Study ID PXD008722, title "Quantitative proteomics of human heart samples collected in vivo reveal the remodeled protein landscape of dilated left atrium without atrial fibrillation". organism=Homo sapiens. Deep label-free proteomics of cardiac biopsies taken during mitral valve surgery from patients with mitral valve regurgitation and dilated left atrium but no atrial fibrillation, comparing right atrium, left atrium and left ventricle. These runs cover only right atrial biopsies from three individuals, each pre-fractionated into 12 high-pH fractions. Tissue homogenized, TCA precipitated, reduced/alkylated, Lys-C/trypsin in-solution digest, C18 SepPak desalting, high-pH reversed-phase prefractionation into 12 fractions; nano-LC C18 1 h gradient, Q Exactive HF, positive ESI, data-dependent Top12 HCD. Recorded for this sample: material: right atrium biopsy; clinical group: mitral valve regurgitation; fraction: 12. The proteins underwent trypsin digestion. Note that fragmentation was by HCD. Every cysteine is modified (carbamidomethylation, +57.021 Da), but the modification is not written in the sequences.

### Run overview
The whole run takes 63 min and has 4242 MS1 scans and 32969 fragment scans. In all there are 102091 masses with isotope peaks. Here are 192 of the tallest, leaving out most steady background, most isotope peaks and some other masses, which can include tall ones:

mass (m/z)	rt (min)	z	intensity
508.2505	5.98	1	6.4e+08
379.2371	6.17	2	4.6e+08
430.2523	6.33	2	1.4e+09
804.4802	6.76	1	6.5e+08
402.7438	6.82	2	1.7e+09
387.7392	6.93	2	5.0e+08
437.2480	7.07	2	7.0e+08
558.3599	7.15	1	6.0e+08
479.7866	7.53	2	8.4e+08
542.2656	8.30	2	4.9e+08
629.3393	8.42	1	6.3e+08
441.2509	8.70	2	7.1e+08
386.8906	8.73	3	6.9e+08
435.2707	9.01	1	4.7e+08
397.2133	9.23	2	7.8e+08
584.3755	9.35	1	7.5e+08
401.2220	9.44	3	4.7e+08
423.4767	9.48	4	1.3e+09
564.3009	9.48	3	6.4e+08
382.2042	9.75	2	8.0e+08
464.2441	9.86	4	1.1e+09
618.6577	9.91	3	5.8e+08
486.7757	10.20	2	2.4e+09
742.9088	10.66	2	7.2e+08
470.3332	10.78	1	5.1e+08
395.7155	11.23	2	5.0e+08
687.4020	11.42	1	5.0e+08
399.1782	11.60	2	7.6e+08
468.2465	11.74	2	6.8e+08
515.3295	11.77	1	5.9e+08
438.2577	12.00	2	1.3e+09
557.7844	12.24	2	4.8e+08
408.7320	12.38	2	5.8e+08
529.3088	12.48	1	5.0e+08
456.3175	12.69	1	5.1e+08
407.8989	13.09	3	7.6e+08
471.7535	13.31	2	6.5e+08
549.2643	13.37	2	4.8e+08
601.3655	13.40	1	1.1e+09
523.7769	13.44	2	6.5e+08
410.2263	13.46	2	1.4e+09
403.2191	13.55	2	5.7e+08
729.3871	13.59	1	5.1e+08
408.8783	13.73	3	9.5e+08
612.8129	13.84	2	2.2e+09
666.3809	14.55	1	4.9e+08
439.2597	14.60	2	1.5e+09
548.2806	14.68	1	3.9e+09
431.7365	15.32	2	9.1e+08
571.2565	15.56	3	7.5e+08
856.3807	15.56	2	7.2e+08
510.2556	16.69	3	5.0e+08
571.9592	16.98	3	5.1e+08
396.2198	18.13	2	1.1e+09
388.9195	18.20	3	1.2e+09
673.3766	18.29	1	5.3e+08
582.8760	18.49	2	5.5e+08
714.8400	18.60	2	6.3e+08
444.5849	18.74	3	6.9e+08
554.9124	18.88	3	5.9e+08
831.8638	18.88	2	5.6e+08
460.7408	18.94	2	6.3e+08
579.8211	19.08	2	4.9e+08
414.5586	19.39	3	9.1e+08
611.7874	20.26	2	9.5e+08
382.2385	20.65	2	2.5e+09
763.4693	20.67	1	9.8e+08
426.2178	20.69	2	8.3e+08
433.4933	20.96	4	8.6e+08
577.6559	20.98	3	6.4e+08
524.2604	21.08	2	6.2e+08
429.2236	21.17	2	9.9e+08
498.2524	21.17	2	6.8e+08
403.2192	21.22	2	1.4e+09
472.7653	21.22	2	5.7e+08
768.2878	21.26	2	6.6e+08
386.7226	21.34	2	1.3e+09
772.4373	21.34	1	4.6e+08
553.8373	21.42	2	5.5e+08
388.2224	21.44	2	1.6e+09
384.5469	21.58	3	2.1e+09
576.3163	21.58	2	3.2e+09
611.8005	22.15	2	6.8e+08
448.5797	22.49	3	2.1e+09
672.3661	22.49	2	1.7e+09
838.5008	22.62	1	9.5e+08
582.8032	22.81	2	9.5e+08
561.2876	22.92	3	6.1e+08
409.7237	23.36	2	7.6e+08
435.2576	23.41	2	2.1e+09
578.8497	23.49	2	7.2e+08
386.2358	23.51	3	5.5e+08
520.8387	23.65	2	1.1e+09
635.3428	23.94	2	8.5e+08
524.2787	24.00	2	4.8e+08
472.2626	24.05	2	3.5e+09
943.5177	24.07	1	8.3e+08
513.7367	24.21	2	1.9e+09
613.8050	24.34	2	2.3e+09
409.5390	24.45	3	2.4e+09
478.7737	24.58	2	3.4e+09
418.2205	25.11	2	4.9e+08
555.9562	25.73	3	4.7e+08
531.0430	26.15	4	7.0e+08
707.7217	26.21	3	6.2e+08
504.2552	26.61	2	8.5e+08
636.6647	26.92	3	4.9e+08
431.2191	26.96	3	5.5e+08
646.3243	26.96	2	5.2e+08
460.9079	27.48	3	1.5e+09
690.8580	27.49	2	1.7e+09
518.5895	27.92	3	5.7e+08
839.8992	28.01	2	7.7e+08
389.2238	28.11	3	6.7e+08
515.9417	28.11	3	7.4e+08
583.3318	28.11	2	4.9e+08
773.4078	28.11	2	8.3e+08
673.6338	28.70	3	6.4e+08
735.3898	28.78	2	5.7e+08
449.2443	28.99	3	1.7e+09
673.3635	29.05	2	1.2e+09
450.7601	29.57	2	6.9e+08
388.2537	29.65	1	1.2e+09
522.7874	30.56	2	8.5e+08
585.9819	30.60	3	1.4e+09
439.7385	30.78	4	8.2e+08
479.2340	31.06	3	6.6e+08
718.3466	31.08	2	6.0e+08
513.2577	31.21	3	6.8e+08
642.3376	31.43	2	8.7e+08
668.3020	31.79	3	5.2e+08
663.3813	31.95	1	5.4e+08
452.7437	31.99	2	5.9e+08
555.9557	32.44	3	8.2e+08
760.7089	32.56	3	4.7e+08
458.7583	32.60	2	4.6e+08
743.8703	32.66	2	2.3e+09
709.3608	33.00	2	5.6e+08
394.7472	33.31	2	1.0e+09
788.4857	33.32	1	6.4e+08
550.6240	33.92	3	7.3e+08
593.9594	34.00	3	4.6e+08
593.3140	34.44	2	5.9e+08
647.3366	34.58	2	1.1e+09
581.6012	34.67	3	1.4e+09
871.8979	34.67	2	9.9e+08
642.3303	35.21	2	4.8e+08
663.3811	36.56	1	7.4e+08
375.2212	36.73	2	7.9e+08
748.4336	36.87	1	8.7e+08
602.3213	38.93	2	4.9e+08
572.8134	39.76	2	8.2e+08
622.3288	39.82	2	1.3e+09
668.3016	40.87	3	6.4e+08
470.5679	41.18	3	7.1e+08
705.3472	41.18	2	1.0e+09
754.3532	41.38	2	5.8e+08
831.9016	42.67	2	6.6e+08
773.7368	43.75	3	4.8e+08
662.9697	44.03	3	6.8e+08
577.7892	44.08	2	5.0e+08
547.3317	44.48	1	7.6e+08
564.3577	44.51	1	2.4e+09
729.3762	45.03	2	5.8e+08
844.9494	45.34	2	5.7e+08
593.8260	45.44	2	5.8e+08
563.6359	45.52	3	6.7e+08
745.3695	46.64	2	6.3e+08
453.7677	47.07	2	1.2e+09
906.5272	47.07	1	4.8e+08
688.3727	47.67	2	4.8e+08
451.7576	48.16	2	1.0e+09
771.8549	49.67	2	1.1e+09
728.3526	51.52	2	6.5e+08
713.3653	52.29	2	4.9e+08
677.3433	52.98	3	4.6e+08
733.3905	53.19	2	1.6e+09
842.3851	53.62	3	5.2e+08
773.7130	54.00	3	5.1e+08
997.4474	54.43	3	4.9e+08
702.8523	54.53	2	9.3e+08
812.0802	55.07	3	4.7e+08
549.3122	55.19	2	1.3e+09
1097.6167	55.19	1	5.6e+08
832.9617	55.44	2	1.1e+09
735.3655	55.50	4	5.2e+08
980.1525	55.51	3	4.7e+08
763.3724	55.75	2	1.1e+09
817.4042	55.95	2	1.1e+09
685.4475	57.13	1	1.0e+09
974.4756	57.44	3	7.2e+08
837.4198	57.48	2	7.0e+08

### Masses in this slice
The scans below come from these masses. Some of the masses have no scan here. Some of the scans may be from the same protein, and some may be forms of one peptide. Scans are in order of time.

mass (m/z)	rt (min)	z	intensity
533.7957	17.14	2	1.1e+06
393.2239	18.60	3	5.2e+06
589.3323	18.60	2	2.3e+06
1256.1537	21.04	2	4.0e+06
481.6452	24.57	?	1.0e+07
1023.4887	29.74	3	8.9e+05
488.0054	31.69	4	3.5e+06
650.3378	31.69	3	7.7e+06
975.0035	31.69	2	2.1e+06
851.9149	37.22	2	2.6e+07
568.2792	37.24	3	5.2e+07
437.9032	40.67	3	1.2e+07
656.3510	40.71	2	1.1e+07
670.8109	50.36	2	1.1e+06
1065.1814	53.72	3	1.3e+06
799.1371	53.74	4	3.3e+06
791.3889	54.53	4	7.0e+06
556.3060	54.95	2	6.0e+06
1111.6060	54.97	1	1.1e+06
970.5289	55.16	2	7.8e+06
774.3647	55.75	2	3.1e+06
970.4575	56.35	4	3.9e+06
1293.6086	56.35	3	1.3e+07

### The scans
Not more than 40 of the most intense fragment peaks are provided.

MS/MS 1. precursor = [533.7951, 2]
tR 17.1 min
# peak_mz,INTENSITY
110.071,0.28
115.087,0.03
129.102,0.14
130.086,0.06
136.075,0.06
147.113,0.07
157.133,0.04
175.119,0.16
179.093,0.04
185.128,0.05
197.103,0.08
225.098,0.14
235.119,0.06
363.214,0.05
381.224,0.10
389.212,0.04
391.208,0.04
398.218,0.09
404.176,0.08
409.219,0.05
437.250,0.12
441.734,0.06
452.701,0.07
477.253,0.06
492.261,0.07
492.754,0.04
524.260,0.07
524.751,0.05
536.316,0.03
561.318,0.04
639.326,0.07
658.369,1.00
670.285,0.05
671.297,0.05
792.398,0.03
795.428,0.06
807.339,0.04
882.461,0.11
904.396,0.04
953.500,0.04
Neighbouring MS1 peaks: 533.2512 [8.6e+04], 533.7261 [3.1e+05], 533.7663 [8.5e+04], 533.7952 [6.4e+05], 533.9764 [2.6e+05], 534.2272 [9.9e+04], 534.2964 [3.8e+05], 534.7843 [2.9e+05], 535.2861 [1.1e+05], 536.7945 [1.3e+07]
Assigned peaks: y1 +R 175.119 | y4 +ILC 561.318 | y5 +P 658.369 | y6 +H 795.428 | y6^2 398.218 | y7 +S 882.461 | y7^2 441.734 | y8 +A 953.500 | y8^2 477.253 | b2 +IA 185.128 | b4 +SH 409.219 | b4-H2O 391.208 | a2 157.133 | a4 381.224 | internal-SH-CO 197.103 | internal-SH 225.098 | internal-HP 235.119 | imm(H) 110.071
Putative peptide: IASHPILCR - 99%
Source protein: Sorting nexin-4 (SNX4, O95219)

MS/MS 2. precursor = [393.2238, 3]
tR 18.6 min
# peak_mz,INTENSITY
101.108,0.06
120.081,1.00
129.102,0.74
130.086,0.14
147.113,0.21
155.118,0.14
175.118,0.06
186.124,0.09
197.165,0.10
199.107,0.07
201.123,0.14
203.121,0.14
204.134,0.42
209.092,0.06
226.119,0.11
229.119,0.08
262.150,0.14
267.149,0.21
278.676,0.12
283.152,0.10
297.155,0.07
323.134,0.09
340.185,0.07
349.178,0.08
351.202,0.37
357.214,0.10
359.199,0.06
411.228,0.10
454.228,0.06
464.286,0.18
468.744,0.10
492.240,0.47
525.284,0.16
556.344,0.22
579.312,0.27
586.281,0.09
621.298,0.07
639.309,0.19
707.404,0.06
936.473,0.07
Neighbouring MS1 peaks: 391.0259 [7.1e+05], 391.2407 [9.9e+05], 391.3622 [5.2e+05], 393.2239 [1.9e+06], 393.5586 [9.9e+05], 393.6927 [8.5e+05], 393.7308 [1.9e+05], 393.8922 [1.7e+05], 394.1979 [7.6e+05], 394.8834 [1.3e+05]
Assigned peaks: y1 +K 147.113 | y2 +G 204.134 | y3 +F 351.202 | y4 +L 464.286 | y5 +D 579.312 | y6 +K 707.404 | y7^2 +N 411.228 | y8 +D 936.473 | y8^2 468.744 | y9^2 +L 525.284 | b3 +KLD 357.214 | y1-H2O 129.102 | y1-NH3 130.086 | y2-H2O 186.124 | b3-NH3 340.185 | b4-NH3 454.228 | b6-NH3^2 349.178 | a1 101.108 | internal-LD-CO 201.123 | internal-LD 229.119 | imm(F) 120.081
Putative peptide: KLDNKDLFGK - 99%
Source protein: Copine-3 (CPNE3, O75131)

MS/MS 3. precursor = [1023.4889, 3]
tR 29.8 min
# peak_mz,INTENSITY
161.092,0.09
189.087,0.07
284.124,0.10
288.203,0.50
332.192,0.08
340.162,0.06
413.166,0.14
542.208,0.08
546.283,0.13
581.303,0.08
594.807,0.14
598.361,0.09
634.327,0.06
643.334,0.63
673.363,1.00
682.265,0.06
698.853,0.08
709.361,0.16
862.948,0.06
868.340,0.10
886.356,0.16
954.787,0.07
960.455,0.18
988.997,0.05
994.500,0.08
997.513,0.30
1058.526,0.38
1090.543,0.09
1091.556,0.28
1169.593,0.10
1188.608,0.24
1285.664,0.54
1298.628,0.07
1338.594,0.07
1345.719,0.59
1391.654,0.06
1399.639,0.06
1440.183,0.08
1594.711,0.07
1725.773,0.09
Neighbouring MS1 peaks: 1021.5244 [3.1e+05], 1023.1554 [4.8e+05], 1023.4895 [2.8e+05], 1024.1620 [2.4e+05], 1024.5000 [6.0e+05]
Assigned peaks: y3 +GQK 332.192 | y9 994.500 | y10 +P 1091.556 | y10^2 546.283 | y11 +P 1188.608 | y11^2 594.807 | y12 +P 1285.664 | y12^2 643.334 | y18^2 997.513 | y19^2 +W 1090.543 | y21^2 +GT 1169.593 | y23^2 +EE 1298.628 | y25^2 +GE 1391.654 | y26^2 +P 1440.183 | y26^3 960.455 | b2 +TS 189.087 | y12-H2O^2 634.327 | y13-NH3^2 698.853 | y18-NH3^2 988.997 | a2 161.092 | internal-PGE 284.124 | internal-PQN 340.162 | internal-PGEE 413.166 | internal-PGEEE 542.208 | internal-PQNLQ 581.303 | internal-PQNLQQ 709.361
Putative peptide: TSPGEEEGTWPQNLQQPPPPGQHKDGQK via the M+1 peak - 90%
Source protein: Isoform 2 of Spectrin beta chain, erythrocytic (SPTB, P11277-2)

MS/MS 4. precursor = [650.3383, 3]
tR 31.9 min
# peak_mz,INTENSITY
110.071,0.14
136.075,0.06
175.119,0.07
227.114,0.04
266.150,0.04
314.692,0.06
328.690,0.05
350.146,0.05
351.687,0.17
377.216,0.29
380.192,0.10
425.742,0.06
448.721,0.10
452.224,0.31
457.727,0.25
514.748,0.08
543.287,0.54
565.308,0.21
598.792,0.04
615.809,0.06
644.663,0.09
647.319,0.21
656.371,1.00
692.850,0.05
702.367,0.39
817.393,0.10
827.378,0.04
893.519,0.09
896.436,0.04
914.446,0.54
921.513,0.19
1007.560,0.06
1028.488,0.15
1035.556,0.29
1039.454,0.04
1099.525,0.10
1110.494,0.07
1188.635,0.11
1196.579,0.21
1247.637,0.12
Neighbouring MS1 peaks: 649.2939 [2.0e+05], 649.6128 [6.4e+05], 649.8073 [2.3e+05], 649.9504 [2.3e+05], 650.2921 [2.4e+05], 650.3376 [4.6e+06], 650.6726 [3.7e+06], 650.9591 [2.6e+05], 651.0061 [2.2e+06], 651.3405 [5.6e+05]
Assigned peaks: y1 +R 175.119 | y4 +GGY 452.224 | y5 +I 565.308 | y6 +H 702.367 | y6^2 351.687 | y7 +D 817.393 | y8 +P 914.446 | y8^2 457.727 | y9 +N 1028.488 | y9^2 514.748 | y10 +A 1099.525 | y11 +P 1196.579 | y11^2 598.792 | y12^2 +P 647.319 | b5 543.287 | b6 +L 656.371 | b6^2 328.690 | b7^2 +P 377.216 | b8^2 +P 425.742 | b9 +A 921.513 | b10 +N 1035.556 | b12 +PD 1247.637 | b13^2 +H 692.850 | y8-H2O 896.436 | y8-H2O^2 448.721 | b2-NH3 227.114 | b12-NH3^2 615.809 | a9 893.519 | a10 1007.560 | parent-NH3^3 644.663 | internal-PPA 266.150 | internal-PDH 350.146 | internal-PPAN 380.192 | imm(H) 110.071 | imm(Y) 136.075
Putative peptide: SRIADLPPANPDHIGGYR - 99%
Source protein: Electrogenic aspartate/glutamate antiporter SLC25A12, mitochondrial (SLC25A12, O75746)

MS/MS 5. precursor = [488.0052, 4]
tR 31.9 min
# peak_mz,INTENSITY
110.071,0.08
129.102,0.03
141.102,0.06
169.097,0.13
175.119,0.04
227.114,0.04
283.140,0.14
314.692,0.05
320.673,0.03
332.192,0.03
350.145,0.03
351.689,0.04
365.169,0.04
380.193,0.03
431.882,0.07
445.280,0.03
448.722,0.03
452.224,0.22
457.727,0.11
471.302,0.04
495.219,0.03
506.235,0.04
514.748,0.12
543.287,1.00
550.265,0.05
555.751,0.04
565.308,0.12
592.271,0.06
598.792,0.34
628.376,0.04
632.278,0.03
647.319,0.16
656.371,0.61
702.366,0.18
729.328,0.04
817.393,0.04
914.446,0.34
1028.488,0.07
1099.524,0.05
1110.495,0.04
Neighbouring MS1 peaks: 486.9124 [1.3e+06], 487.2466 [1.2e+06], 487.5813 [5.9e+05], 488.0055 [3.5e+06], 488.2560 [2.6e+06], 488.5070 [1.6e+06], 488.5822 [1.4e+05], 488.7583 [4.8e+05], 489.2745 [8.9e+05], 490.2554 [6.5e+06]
Same neutral mass as scan 4, at another charge and at about the same time. The peaks in common include scan 4's y7, y8, y8^2, y9, y9^2, y10, y11^2 and y12^2.
Assigned peaks: y1 +R 175.119 | y4 +GGY 452.224 | y5 +I 565.308 | y6 +H 702.366 | y6^2 351.689 | y7 +D 817.393 | y8 +P 914.446 | y8^2 457.727 | y9 +N 1028.488 | y9^2 514.748 | y10 +A 1099.524 | y10^2 550.265 | y11^2 +P 598.792 | y12^2 +P 647.319 | y12^3 431.882 | b5 543.287 | b6 +L 656.371 | y8-H2O^2 448.722 | y9-NH3^2 506.235 | b2-NH3 227.114 | a6 628.376 | internal-PA-CO 141.102 | internal-PA 169.097 | internal-PAN 283.140 | internal-PDH 350.145 | internal-PPAN 380.193 | internal-PANPD 495.219 | internal-PPANPD 592.271 | internal-PANPDH 632.278 | imm(H) 110.071
Putative peptide: SRIADLPPANPDHIGGYR - 99%
Source protein: Electrogenic aspartate/glutamate antiporter SLC25A12, mitochondrial (SLC25A12, O75746)

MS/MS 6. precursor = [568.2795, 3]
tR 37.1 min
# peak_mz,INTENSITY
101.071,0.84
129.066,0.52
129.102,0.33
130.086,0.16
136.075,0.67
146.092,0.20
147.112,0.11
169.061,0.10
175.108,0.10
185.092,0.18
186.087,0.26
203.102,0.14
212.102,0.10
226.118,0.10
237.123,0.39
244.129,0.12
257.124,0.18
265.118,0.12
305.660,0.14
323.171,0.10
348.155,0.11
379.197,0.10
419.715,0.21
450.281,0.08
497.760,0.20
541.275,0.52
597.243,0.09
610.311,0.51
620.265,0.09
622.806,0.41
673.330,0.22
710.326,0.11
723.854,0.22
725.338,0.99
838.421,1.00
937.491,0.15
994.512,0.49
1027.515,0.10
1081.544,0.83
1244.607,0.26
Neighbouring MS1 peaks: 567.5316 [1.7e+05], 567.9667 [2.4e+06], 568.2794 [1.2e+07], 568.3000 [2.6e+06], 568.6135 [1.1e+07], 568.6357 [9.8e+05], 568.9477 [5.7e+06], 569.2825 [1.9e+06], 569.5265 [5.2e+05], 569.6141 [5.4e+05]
Assigned peaks: y1 +K 147.112 | y3 +FR 450.281 | y4 +C 610.311 | y4^2 305.660 | y5 +D 725.338 | y6 +I 838.421 | y6^2 419.715 | y7 +V 937.491 | y8 +G 994.512 | y8^2 497.760 | y9 +S 1081.544 | y9^2 541.275 | y10 +Y 1244.607 | y10^2 622.806 | y11^2 +T 673.330 | y12^2 +T 723.854 | b2 +AG 129.066 | b3 +Q 257.124 | y1-H2O 129.102 | y1-NH3 130.086 | a2 101.071 | internal-TT-CO 175.108 | internal-TT-H2O 185.092 | internal-GQ 186.087 | internal-TT 203.102 | internal-SGV-H2O 226.118 | internal-TY-CO 237.123 | internal-SGV 244.129 | internal-TY 265.118 | imm(Y) 136.075
Putative peptide: AGQTTYSGVIDCFRK - 99%
Source protein: Electrogenic aspartate/glutamate antiporter SLC25A12, mitochondrial (SLC25A12, O75746) (or a close relative)

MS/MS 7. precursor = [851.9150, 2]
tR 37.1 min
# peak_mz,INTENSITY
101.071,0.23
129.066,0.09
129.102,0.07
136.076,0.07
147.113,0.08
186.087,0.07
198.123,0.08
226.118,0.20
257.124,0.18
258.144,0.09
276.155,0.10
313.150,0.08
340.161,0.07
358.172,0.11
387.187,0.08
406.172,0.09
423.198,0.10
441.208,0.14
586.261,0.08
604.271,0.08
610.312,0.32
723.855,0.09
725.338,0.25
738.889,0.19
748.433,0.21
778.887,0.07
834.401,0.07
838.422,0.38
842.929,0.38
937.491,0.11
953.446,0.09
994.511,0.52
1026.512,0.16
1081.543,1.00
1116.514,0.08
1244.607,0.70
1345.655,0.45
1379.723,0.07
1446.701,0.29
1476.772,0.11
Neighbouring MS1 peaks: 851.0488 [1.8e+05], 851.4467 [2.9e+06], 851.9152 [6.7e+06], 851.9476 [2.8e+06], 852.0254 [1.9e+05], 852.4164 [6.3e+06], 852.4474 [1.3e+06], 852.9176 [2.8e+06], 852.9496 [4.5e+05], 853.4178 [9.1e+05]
Same neutral mass as scan 6, at another charge and at about the same time. Shared peaks include that scan's y4, y5, y6, y7, y8, y9, y10 and y12^2.
Assigned peaks: y1 +K 147.113 | y4 +CFR 610.312 | y5 +D 725.338 | y6 +I 838.422 | y7 +V 937.491 | y8 +G 994.511 | y9 +S 1081.543 | y10 +Y 1244.607 | y11 +T 1345.655 | y12 +T 1446.701 | y12^2 723.855 | b2 +AG 129.066 | b3 +Q 257.124 | b4 +T 358.172 | y1-H2O 129.102 | b4-H2O 340.161 | b5-H2O 441.208 | b6-H2O 604.271 | a2 101.071 | internal-GQ 186.087 | imm(Y) 136.076
Putative peptide: AGQTTYSGVIDCFRK - 99%
Source protein: Electrogenic aspartate/glutamate antiporter SLC25A12, mitochondrial (SLC25A12, O75746) (or a close relative)

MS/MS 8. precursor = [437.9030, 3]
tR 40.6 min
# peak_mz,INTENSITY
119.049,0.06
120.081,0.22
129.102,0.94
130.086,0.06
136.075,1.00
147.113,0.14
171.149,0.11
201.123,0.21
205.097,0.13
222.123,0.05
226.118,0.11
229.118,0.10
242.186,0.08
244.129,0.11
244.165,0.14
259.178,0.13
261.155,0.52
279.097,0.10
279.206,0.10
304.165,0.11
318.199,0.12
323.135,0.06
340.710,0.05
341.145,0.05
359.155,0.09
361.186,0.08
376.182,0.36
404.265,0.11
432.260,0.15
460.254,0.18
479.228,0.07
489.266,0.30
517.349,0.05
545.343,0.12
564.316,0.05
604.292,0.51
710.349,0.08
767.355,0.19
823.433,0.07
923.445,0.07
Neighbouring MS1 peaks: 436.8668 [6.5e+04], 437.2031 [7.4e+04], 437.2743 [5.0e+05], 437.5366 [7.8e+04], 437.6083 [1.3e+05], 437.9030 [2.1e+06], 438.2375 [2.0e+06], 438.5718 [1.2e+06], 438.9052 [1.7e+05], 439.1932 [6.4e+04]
Assigned peaks: y1 +K 147.113 | y2 +N 261.155 | y3 +D 376.182 | y4 +I 489.266 | y5 +D 604.292 | y6 +Y 767.355 | y8 +GV 923.445 | b2 +LK 242.186 | b5 +FGV 545.343 | b7 +YD 823.433 | y1-H2O 129.102 | y1-NH3 130.086 | y2-NH3 244.129 | y3-NH3 359.155 | a5 517.349 | internal-DI-CO 201.123 | internal-FG 205.097 | internal-DI 229.118 | internal-YD 279.097 | internal-FGV 304.165 | internal-KFGV 432.260 | imm(F) 120.081 | imm(Y) 136.075
Putative peptide: LKFGVYDIDNK - 99%
Source protein: Copine-3 (CPNE3, O75131)

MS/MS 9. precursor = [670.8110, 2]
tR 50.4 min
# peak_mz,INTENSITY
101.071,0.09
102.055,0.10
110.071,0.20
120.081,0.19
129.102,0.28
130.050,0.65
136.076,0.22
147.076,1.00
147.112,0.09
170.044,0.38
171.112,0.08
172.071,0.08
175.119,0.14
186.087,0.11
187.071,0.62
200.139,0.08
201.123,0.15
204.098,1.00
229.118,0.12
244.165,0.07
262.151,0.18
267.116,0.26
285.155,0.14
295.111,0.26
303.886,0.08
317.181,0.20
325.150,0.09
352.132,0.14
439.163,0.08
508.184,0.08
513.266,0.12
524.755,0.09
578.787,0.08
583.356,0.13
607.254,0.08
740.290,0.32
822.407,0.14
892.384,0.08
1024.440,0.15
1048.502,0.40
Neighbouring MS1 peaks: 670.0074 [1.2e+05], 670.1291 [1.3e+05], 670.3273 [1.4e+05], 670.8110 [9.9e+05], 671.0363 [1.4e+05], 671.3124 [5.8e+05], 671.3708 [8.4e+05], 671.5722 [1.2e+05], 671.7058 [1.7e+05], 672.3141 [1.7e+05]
Assigned peaks: y1 +Q 147.076 | y2 +G 204.098 | y3 +L 317.181 | b2 +M[+15.9949]F 295.111 | b3 +G 352.132 | b4 +S 439.163 | b7 +SVD 740.290 | b10 +LGN 1024.440 | y1-NH3 130.050 | y2-H2O 186.087 | y2-NH3 187.071 | b5-H2O 508.184 | b6-H2O 607.254 | b9-H2O 892.384 | a2 267.116 | internal-LG 171.112 | internal-GN 172.071 | internal-DL-CO 201.123 | internal-DL 229.118 | internal-LGN 285.155 | imm(Q) 101.071 | imm(F) 120.081
Putative peptide: M[+15.9949]FGSSVDLGNLGQ - 99%
Source protein: cAMP-dependent protein kinase type II-alpha regulatory subunit (PRKAR2A, P13861)

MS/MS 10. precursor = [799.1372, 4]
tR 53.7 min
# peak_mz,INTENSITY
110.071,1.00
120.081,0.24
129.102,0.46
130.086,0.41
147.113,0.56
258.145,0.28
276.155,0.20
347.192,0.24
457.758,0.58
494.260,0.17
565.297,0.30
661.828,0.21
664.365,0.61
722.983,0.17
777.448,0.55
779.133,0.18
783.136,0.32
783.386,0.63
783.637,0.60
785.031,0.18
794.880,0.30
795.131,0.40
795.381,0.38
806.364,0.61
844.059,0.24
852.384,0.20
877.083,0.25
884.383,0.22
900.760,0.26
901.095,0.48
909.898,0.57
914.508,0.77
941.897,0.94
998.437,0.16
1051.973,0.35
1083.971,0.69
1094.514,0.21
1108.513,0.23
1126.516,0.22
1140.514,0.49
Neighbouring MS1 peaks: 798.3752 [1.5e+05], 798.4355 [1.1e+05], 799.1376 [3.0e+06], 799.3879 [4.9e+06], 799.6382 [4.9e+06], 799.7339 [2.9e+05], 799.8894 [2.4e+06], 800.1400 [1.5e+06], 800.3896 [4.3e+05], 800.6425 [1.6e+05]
Assigned peaks: y1 +K 147.113 | y2 +E 276.155 | y3 +A 347.192 | y4 +F 494.260 | y5 +A 565.297 | y6 +V 664.365 | y7 +I 777.448 | y8 +H 914.508 | y8^2 457.758 | b13^2 884.383 | b14^2 +D 941.897 | b15^2 +L 998.437 | b17^2 +NG 1083.971 | b17^3 722.983 | b18^2 +I 1140.514 | b19^3 +H 806.364 | b20^3 +I 844.059 | b21^3 +V 877.083 | b22^3 +A 900.760 | y1-H2O 129.102 | y1-NH3 130.086 | y2-H2O 258.145 | parent-CH4SO^4 783.136 | parent-NH3^4 794.880 | imm(H) 110.071 | imm(F) 120.081 | parent-CH4SO^4 13C 783.386 | parent-CH4SO^4 13C2 783.637 | parent-NH3^4 13C 795.131 | parent-NH3^4 13C2 795.381 | b22^3 13C 901.095
Putative peptide: RLRPEEM[+15.9949]FETW[+31.9898]EDDLNGIHIVAFAEK - 30%
Source protein: Calsequestrin-2 (CASQ2, O14958), if the peptide is right

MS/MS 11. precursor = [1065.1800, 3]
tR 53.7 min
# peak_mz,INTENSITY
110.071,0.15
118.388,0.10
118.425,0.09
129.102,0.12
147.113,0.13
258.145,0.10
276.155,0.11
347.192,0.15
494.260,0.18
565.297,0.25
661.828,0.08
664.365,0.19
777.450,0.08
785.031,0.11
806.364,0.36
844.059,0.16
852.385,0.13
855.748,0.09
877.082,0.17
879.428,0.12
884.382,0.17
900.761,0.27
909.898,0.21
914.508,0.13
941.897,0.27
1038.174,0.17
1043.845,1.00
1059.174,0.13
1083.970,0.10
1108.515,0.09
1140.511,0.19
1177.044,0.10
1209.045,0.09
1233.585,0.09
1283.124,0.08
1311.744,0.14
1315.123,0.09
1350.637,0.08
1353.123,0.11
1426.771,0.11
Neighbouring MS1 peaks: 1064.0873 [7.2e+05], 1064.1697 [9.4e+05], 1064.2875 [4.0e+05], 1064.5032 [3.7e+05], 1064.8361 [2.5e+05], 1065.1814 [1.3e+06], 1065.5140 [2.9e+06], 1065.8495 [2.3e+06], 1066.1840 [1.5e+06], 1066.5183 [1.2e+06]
Assigned peaks: y1 +K 147.113 | y2 +E 276.155 | y3 +A 347.192 | y4 +F 494.260 | y5 +A 565.297 | y6 +V 664.365 | y7 +I 777.450 | y8 +H 914.508 | y12 1311.744 | y13 +D 1426.771 | b13^2 884.382 | b14^2 +D 941.897 | b17^2 +LNG 1083.970 | b18^2 +I 1140.511 | b19^2 +H 1209.045 | b21^2 +IV 1315.123 | b22^2 +A 1350.637 | y1-H2O 129.102 | y2-H2O 258.145 | parent-CH4SO^3 1043.845 | parent-H2O^3 1059.174 | imm(H) 110.071
Putative peptide: RLRPEEM[+15.9949]FETW[+31.9898]EDDLNGIHIVAFAEK - 30%
Source protein: Calsequestrin-2 (CASQ2, O14958), if the peptide is right

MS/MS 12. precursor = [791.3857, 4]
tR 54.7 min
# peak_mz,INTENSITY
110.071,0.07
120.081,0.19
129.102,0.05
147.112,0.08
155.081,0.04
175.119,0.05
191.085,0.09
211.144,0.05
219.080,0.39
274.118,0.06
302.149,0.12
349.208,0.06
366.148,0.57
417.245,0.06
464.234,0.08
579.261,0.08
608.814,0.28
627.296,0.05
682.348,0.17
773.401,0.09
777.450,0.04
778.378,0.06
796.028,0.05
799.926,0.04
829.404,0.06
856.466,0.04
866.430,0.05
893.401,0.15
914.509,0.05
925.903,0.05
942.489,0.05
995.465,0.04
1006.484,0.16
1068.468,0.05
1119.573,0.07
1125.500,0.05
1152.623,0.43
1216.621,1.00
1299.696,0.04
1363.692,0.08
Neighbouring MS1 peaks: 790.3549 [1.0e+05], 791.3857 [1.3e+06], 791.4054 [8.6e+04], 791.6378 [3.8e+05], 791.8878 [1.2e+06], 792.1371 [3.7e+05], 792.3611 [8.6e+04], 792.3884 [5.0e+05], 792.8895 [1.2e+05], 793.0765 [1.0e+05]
Assigned peaks: y1 +K 147.112 | y7 777.450 | y8 +H 914.509 | b4^3 175.119 | b13^3 579.261 | b14^2 +D 925.903 | b17^2 +LN[+0.9840]G 1068.468 | b19^3 +IH 796.028 | y1-H2O 129.102 | imm(H) 110.071 | imm(F) 120.081
Putative peptide: RLRPEEM[+15.9949]FETWEDDLN[+0.9840]GIHIVAFAEK - 55% or RLRPEEMFETW[+15.9949]EDDLN[+0.9840]GIHIVAFAEK - 15%
These differ only in where the modification sits.
Source protein: Calsequestrin-2 (CASQ2, O14958), if the peptide is right

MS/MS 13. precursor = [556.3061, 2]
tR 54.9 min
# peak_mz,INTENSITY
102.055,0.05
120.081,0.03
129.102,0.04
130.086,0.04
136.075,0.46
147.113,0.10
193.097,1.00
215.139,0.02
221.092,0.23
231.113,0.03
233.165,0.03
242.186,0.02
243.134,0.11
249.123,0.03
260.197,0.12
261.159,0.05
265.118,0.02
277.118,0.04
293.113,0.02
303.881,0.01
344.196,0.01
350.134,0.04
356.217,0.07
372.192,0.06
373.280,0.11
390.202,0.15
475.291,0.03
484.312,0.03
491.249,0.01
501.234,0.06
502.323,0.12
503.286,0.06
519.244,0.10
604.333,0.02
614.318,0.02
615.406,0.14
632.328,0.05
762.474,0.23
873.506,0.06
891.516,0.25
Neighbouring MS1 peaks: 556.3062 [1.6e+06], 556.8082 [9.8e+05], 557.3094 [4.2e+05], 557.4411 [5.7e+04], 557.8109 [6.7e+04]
Assigned peaks: y1 +K 147.113 | y2 +L 260.197 | y3 +I 373.280 | y4 +E 502.323 | y5 +L 615.406 | y6 +F 762.474 | y7 +E 891.516 | b2 +GY 221.092 | b3 +E 350.134 | y1-H2O 129.102 | y1-NH3 130.086 | y2-H2O 242.186 | y4-H2O 484.312 | y7-H2O 873.506 | a2 193.097 | internal-LE-CO 215.139 | internal-FL-CO 233.165 | internal-LE 243.134 | internal-EF-CO 249.123 | internal-FL 261.159 | internal-YE-CO 265.118 | internal-EF 277.118 | internal-YE 293.113 | internal-LEI 356.217 | internal-EFL-H2O 372.192 | internal-EFL 390.202 | internal-FLEI 503.286 | internal-EFLE 519.244 | imm(E) 102.055 | imm(F) 120.081 | imm(Y) 136.075
Putative peptide: GYEFLEILK - 99%
Source protein: Calsequestrin-2 (CASQ2, O14958)

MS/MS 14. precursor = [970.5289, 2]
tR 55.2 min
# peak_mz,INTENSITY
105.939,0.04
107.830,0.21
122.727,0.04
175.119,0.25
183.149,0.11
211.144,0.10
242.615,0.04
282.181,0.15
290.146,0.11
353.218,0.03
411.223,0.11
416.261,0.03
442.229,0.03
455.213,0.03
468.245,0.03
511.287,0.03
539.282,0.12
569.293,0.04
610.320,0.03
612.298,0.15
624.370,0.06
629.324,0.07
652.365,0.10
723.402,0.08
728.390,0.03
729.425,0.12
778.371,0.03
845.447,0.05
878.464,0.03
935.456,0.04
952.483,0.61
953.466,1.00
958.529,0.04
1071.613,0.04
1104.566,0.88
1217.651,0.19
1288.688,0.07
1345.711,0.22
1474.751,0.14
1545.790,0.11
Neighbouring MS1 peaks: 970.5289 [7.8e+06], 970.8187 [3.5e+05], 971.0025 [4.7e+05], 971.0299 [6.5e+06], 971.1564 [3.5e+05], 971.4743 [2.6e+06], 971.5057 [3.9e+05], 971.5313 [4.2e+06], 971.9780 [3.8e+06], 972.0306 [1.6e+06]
Assigned peaks: y1 +R 175.119 | y3 +LQ 416.261 | y6 +LAE 729.425 | y9 +PYN[+0.9840] 1104.566 | y10 +L 1217.651 | y11 +A 1288.688 | y12 +G 1345.711 | y13 +E 1474.751 | y14 +A 1545.790 | y16^2 +PL 878.464 | b3 +IAP 282.181 | b7 652.365 | b8 +A 723.402 | a7 624.370 | internal-PL-CO 183.149 | internal-PL 211.144 | internal-APLA 353.218 | internal-PLAE 411.223 | internal-AELQ 442.229 | internal-PLAEG 468.245 | internal-PLAEGA 539.282
Putative peptide: IAPLAEGALPYN[+0.9840]LAELQR - 95%
Source protein: Electrogenic aspartate/glutamate antiporter SLC25A12, mitochondrial (SLC25A12, O75746)

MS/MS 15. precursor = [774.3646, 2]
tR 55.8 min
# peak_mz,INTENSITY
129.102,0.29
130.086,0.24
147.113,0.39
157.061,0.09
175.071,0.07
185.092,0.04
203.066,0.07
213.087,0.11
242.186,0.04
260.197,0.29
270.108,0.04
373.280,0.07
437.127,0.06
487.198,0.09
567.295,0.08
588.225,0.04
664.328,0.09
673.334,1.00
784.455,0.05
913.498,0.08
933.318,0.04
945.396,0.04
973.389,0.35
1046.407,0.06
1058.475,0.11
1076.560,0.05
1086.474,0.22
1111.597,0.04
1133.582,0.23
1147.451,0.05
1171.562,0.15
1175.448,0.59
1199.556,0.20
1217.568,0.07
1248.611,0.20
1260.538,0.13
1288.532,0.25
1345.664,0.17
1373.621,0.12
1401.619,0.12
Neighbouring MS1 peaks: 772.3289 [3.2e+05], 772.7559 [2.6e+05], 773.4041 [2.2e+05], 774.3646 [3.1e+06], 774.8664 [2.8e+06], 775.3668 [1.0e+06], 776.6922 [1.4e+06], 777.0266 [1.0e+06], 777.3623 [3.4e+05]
Against scan 13, the neutral mass is about 436.12 Da heavier. Recurring here: that scan's y1, y2 and y3.
Assigned peaks: y1 +K 147.113 | y2 +L 260.197 | y3 +I 373.280 | y7 913.498 | y8 +Y 1076.560 | y9 +G 1133.582 | y9^2 567.295 | y10 +D 1248.611 | y11 +P 1345.664 | y11^2 673.334 | b2 +SD 203.066 | b8 933.318 | b9 +L 1046.407 | b10 +E 1175.448 | b11 +I 1288.532 | b12 +L 1401.619 | y1-H2O 129.102 | y1-NH3 130.086 | y2-H2O 242.186 | y11-H2O^2 664.328 | a2 175.071 | a10 1147.451 | a11 1260.538 | a12 1373.621 | internal-DP-CO 185.092 | internal-DP 213.087 | internal-PDG 270.108
Putative peptide: SDPDGYEFLEILK with a sodium ion in place of a proton (+21.982 Da) (unlocalised) - 90%
Source protein: Calsequestrin-2 (CASQ2, O14958)

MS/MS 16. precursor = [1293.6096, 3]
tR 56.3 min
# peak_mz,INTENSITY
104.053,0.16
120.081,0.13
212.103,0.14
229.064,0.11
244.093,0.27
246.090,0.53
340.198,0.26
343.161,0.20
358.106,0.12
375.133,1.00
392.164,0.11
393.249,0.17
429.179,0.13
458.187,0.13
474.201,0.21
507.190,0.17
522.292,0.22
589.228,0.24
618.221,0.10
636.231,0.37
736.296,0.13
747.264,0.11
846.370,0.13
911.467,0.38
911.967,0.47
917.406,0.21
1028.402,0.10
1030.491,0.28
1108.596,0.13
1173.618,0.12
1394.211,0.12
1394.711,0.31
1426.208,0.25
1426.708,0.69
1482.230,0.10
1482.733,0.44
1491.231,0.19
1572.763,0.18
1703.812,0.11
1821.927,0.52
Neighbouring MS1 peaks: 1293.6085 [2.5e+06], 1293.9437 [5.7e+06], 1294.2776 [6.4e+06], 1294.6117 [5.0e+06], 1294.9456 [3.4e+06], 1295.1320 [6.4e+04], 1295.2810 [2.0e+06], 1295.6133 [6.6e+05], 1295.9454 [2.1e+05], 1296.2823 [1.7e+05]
Assigned peaks: y3 +FVK 393.249 | y4 +E 522.292 | y12 1482.733 | y15 +PNK 1821.927 | y15^2 911.467 | y19^2 1108.596 | y24^2 1426.208 | b2 +MN 246.090 | b3 +E 375.133 | b4 +V 474.201 | b5 +D 589.228 | b6 +F 736.296 | b8 +YE 1028.402 | y24-CH4SO^2 1394.211 | b2-NH3 229.064 | b3-NH3 358.106 | internal-PN 212.103 | internal-NE 244.093 | internal-PNK 340.198 | internal-NEV 343.161 | internal-PFM[+15.9949] 392.164 | internal-NEVD 458.187 | internal-PFM[+15.9949]D 507.190 | internal-PFM[+15.9949]DE 636.231 | imm(M) 104.053 | imm(F) 120.081 | y15^2 13C 911.967 | y24-CH4SO^2 13C 1394.711 | y24^2 13C 1426.708
Putative peptide: MNEVDFYEPFM[+15.9949]DEPIAIPNKPYTEEELVEFVK - 90%
Source protein: Calsequestrin-2 (CASQ2, O14958)

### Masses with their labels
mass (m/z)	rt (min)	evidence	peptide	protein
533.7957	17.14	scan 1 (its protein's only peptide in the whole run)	IASHPILCR	SNX4 (rests on one peptide)
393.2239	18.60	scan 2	KLDNKDLFGK	CPNE3
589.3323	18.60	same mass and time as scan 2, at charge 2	KLDNKDLFGK	CPNE3
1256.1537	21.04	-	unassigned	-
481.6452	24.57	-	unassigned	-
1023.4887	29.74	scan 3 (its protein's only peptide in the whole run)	TSPGEEEGTWPQNLQQPPPPGQHKDGQK via the M+1 peak	SPTB (rests on one peptide)
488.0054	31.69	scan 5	SRIADLPPANPDHIGGYR	SLC25A12
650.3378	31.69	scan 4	SRIADLPPANPDHIGGYR	SLC25A12
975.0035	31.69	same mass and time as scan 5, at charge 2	SRIADLPPANPDHIGGYR	SLC25A12
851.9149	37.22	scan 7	AGQTTYSGVIDCFRK	SLC25A12 (or a close relative)
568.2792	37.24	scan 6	AGQTTYSGVIDCFRK	SLC25A12 (or a close relative)
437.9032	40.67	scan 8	LKFGVYDIDNK	CPNE3
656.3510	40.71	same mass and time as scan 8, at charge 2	LKFGVYDIDNK	CPNE3
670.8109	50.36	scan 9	M[+15.9949]FGSSVDLGNLGQ	PRKAR2A
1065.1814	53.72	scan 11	RLRPEEM[+15.9949]FETW[+31.9898]EDDLNGIHIVAFAEK (only a guess)	CASQ2, if the peptide is right
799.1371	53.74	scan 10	RLRPEEM[+15.9949]FETW[+31.9898]EDDLNGIHIVAFAEK (only a guess)	CASQ2, if the peptide is right
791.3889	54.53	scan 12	RLRPEEM[+15.9949]FETWEDDLN[+0.9840]GIHIVAFAEK (uncertain)	CASQ2, if the peptide is right
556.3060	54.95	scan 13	GYEFLEILK	CASQ2
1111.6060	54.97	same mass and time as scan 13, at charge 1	GYEFLEILK	CASQ2
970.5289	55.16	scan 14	IAPLAEGALPYN[+0.9840]LAELQR	SLC25A12
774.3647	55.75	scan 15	SDPDGYEFLEILK plus a sodium ion in place of a proton (+21.982 Da), site not determined	CASQ2
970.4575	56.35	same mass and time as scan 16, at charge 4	MNEVDFYEPFM[+15.9949]DEPIAIPNKPYTEEELVEFVK	CASQ2
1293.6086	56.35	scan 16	MNEVDFYEPFM[+15.9949]DEPIAIPNKPYTEEELVEFVK	CASQ2

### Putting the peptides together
- Scans 2 and 8: 2 peptides of Copine-3 (CPNE3, O75131). These scans cover residues 75-85 and 149-158 of its 537 residues.
- Scans 4, 5, 6, 7 and 14: 3 peptides of Electrogenic aspartate/glutamate antiporter SLC25A12, mitochondrial (SLC25A12, O75746). These scans cover residues 292-309, 552-566 and 623-640 of its 678 residues. 1 of the peptides could also come from a close relative.
- Scans 13, 15 and 16: 3 peptides of Calsequestrin-2 (CASQ2, O14958). These scans cover residues 211-242 and 277-289 of its 399 residues. Scans 10, 11 and 12 may belong here too.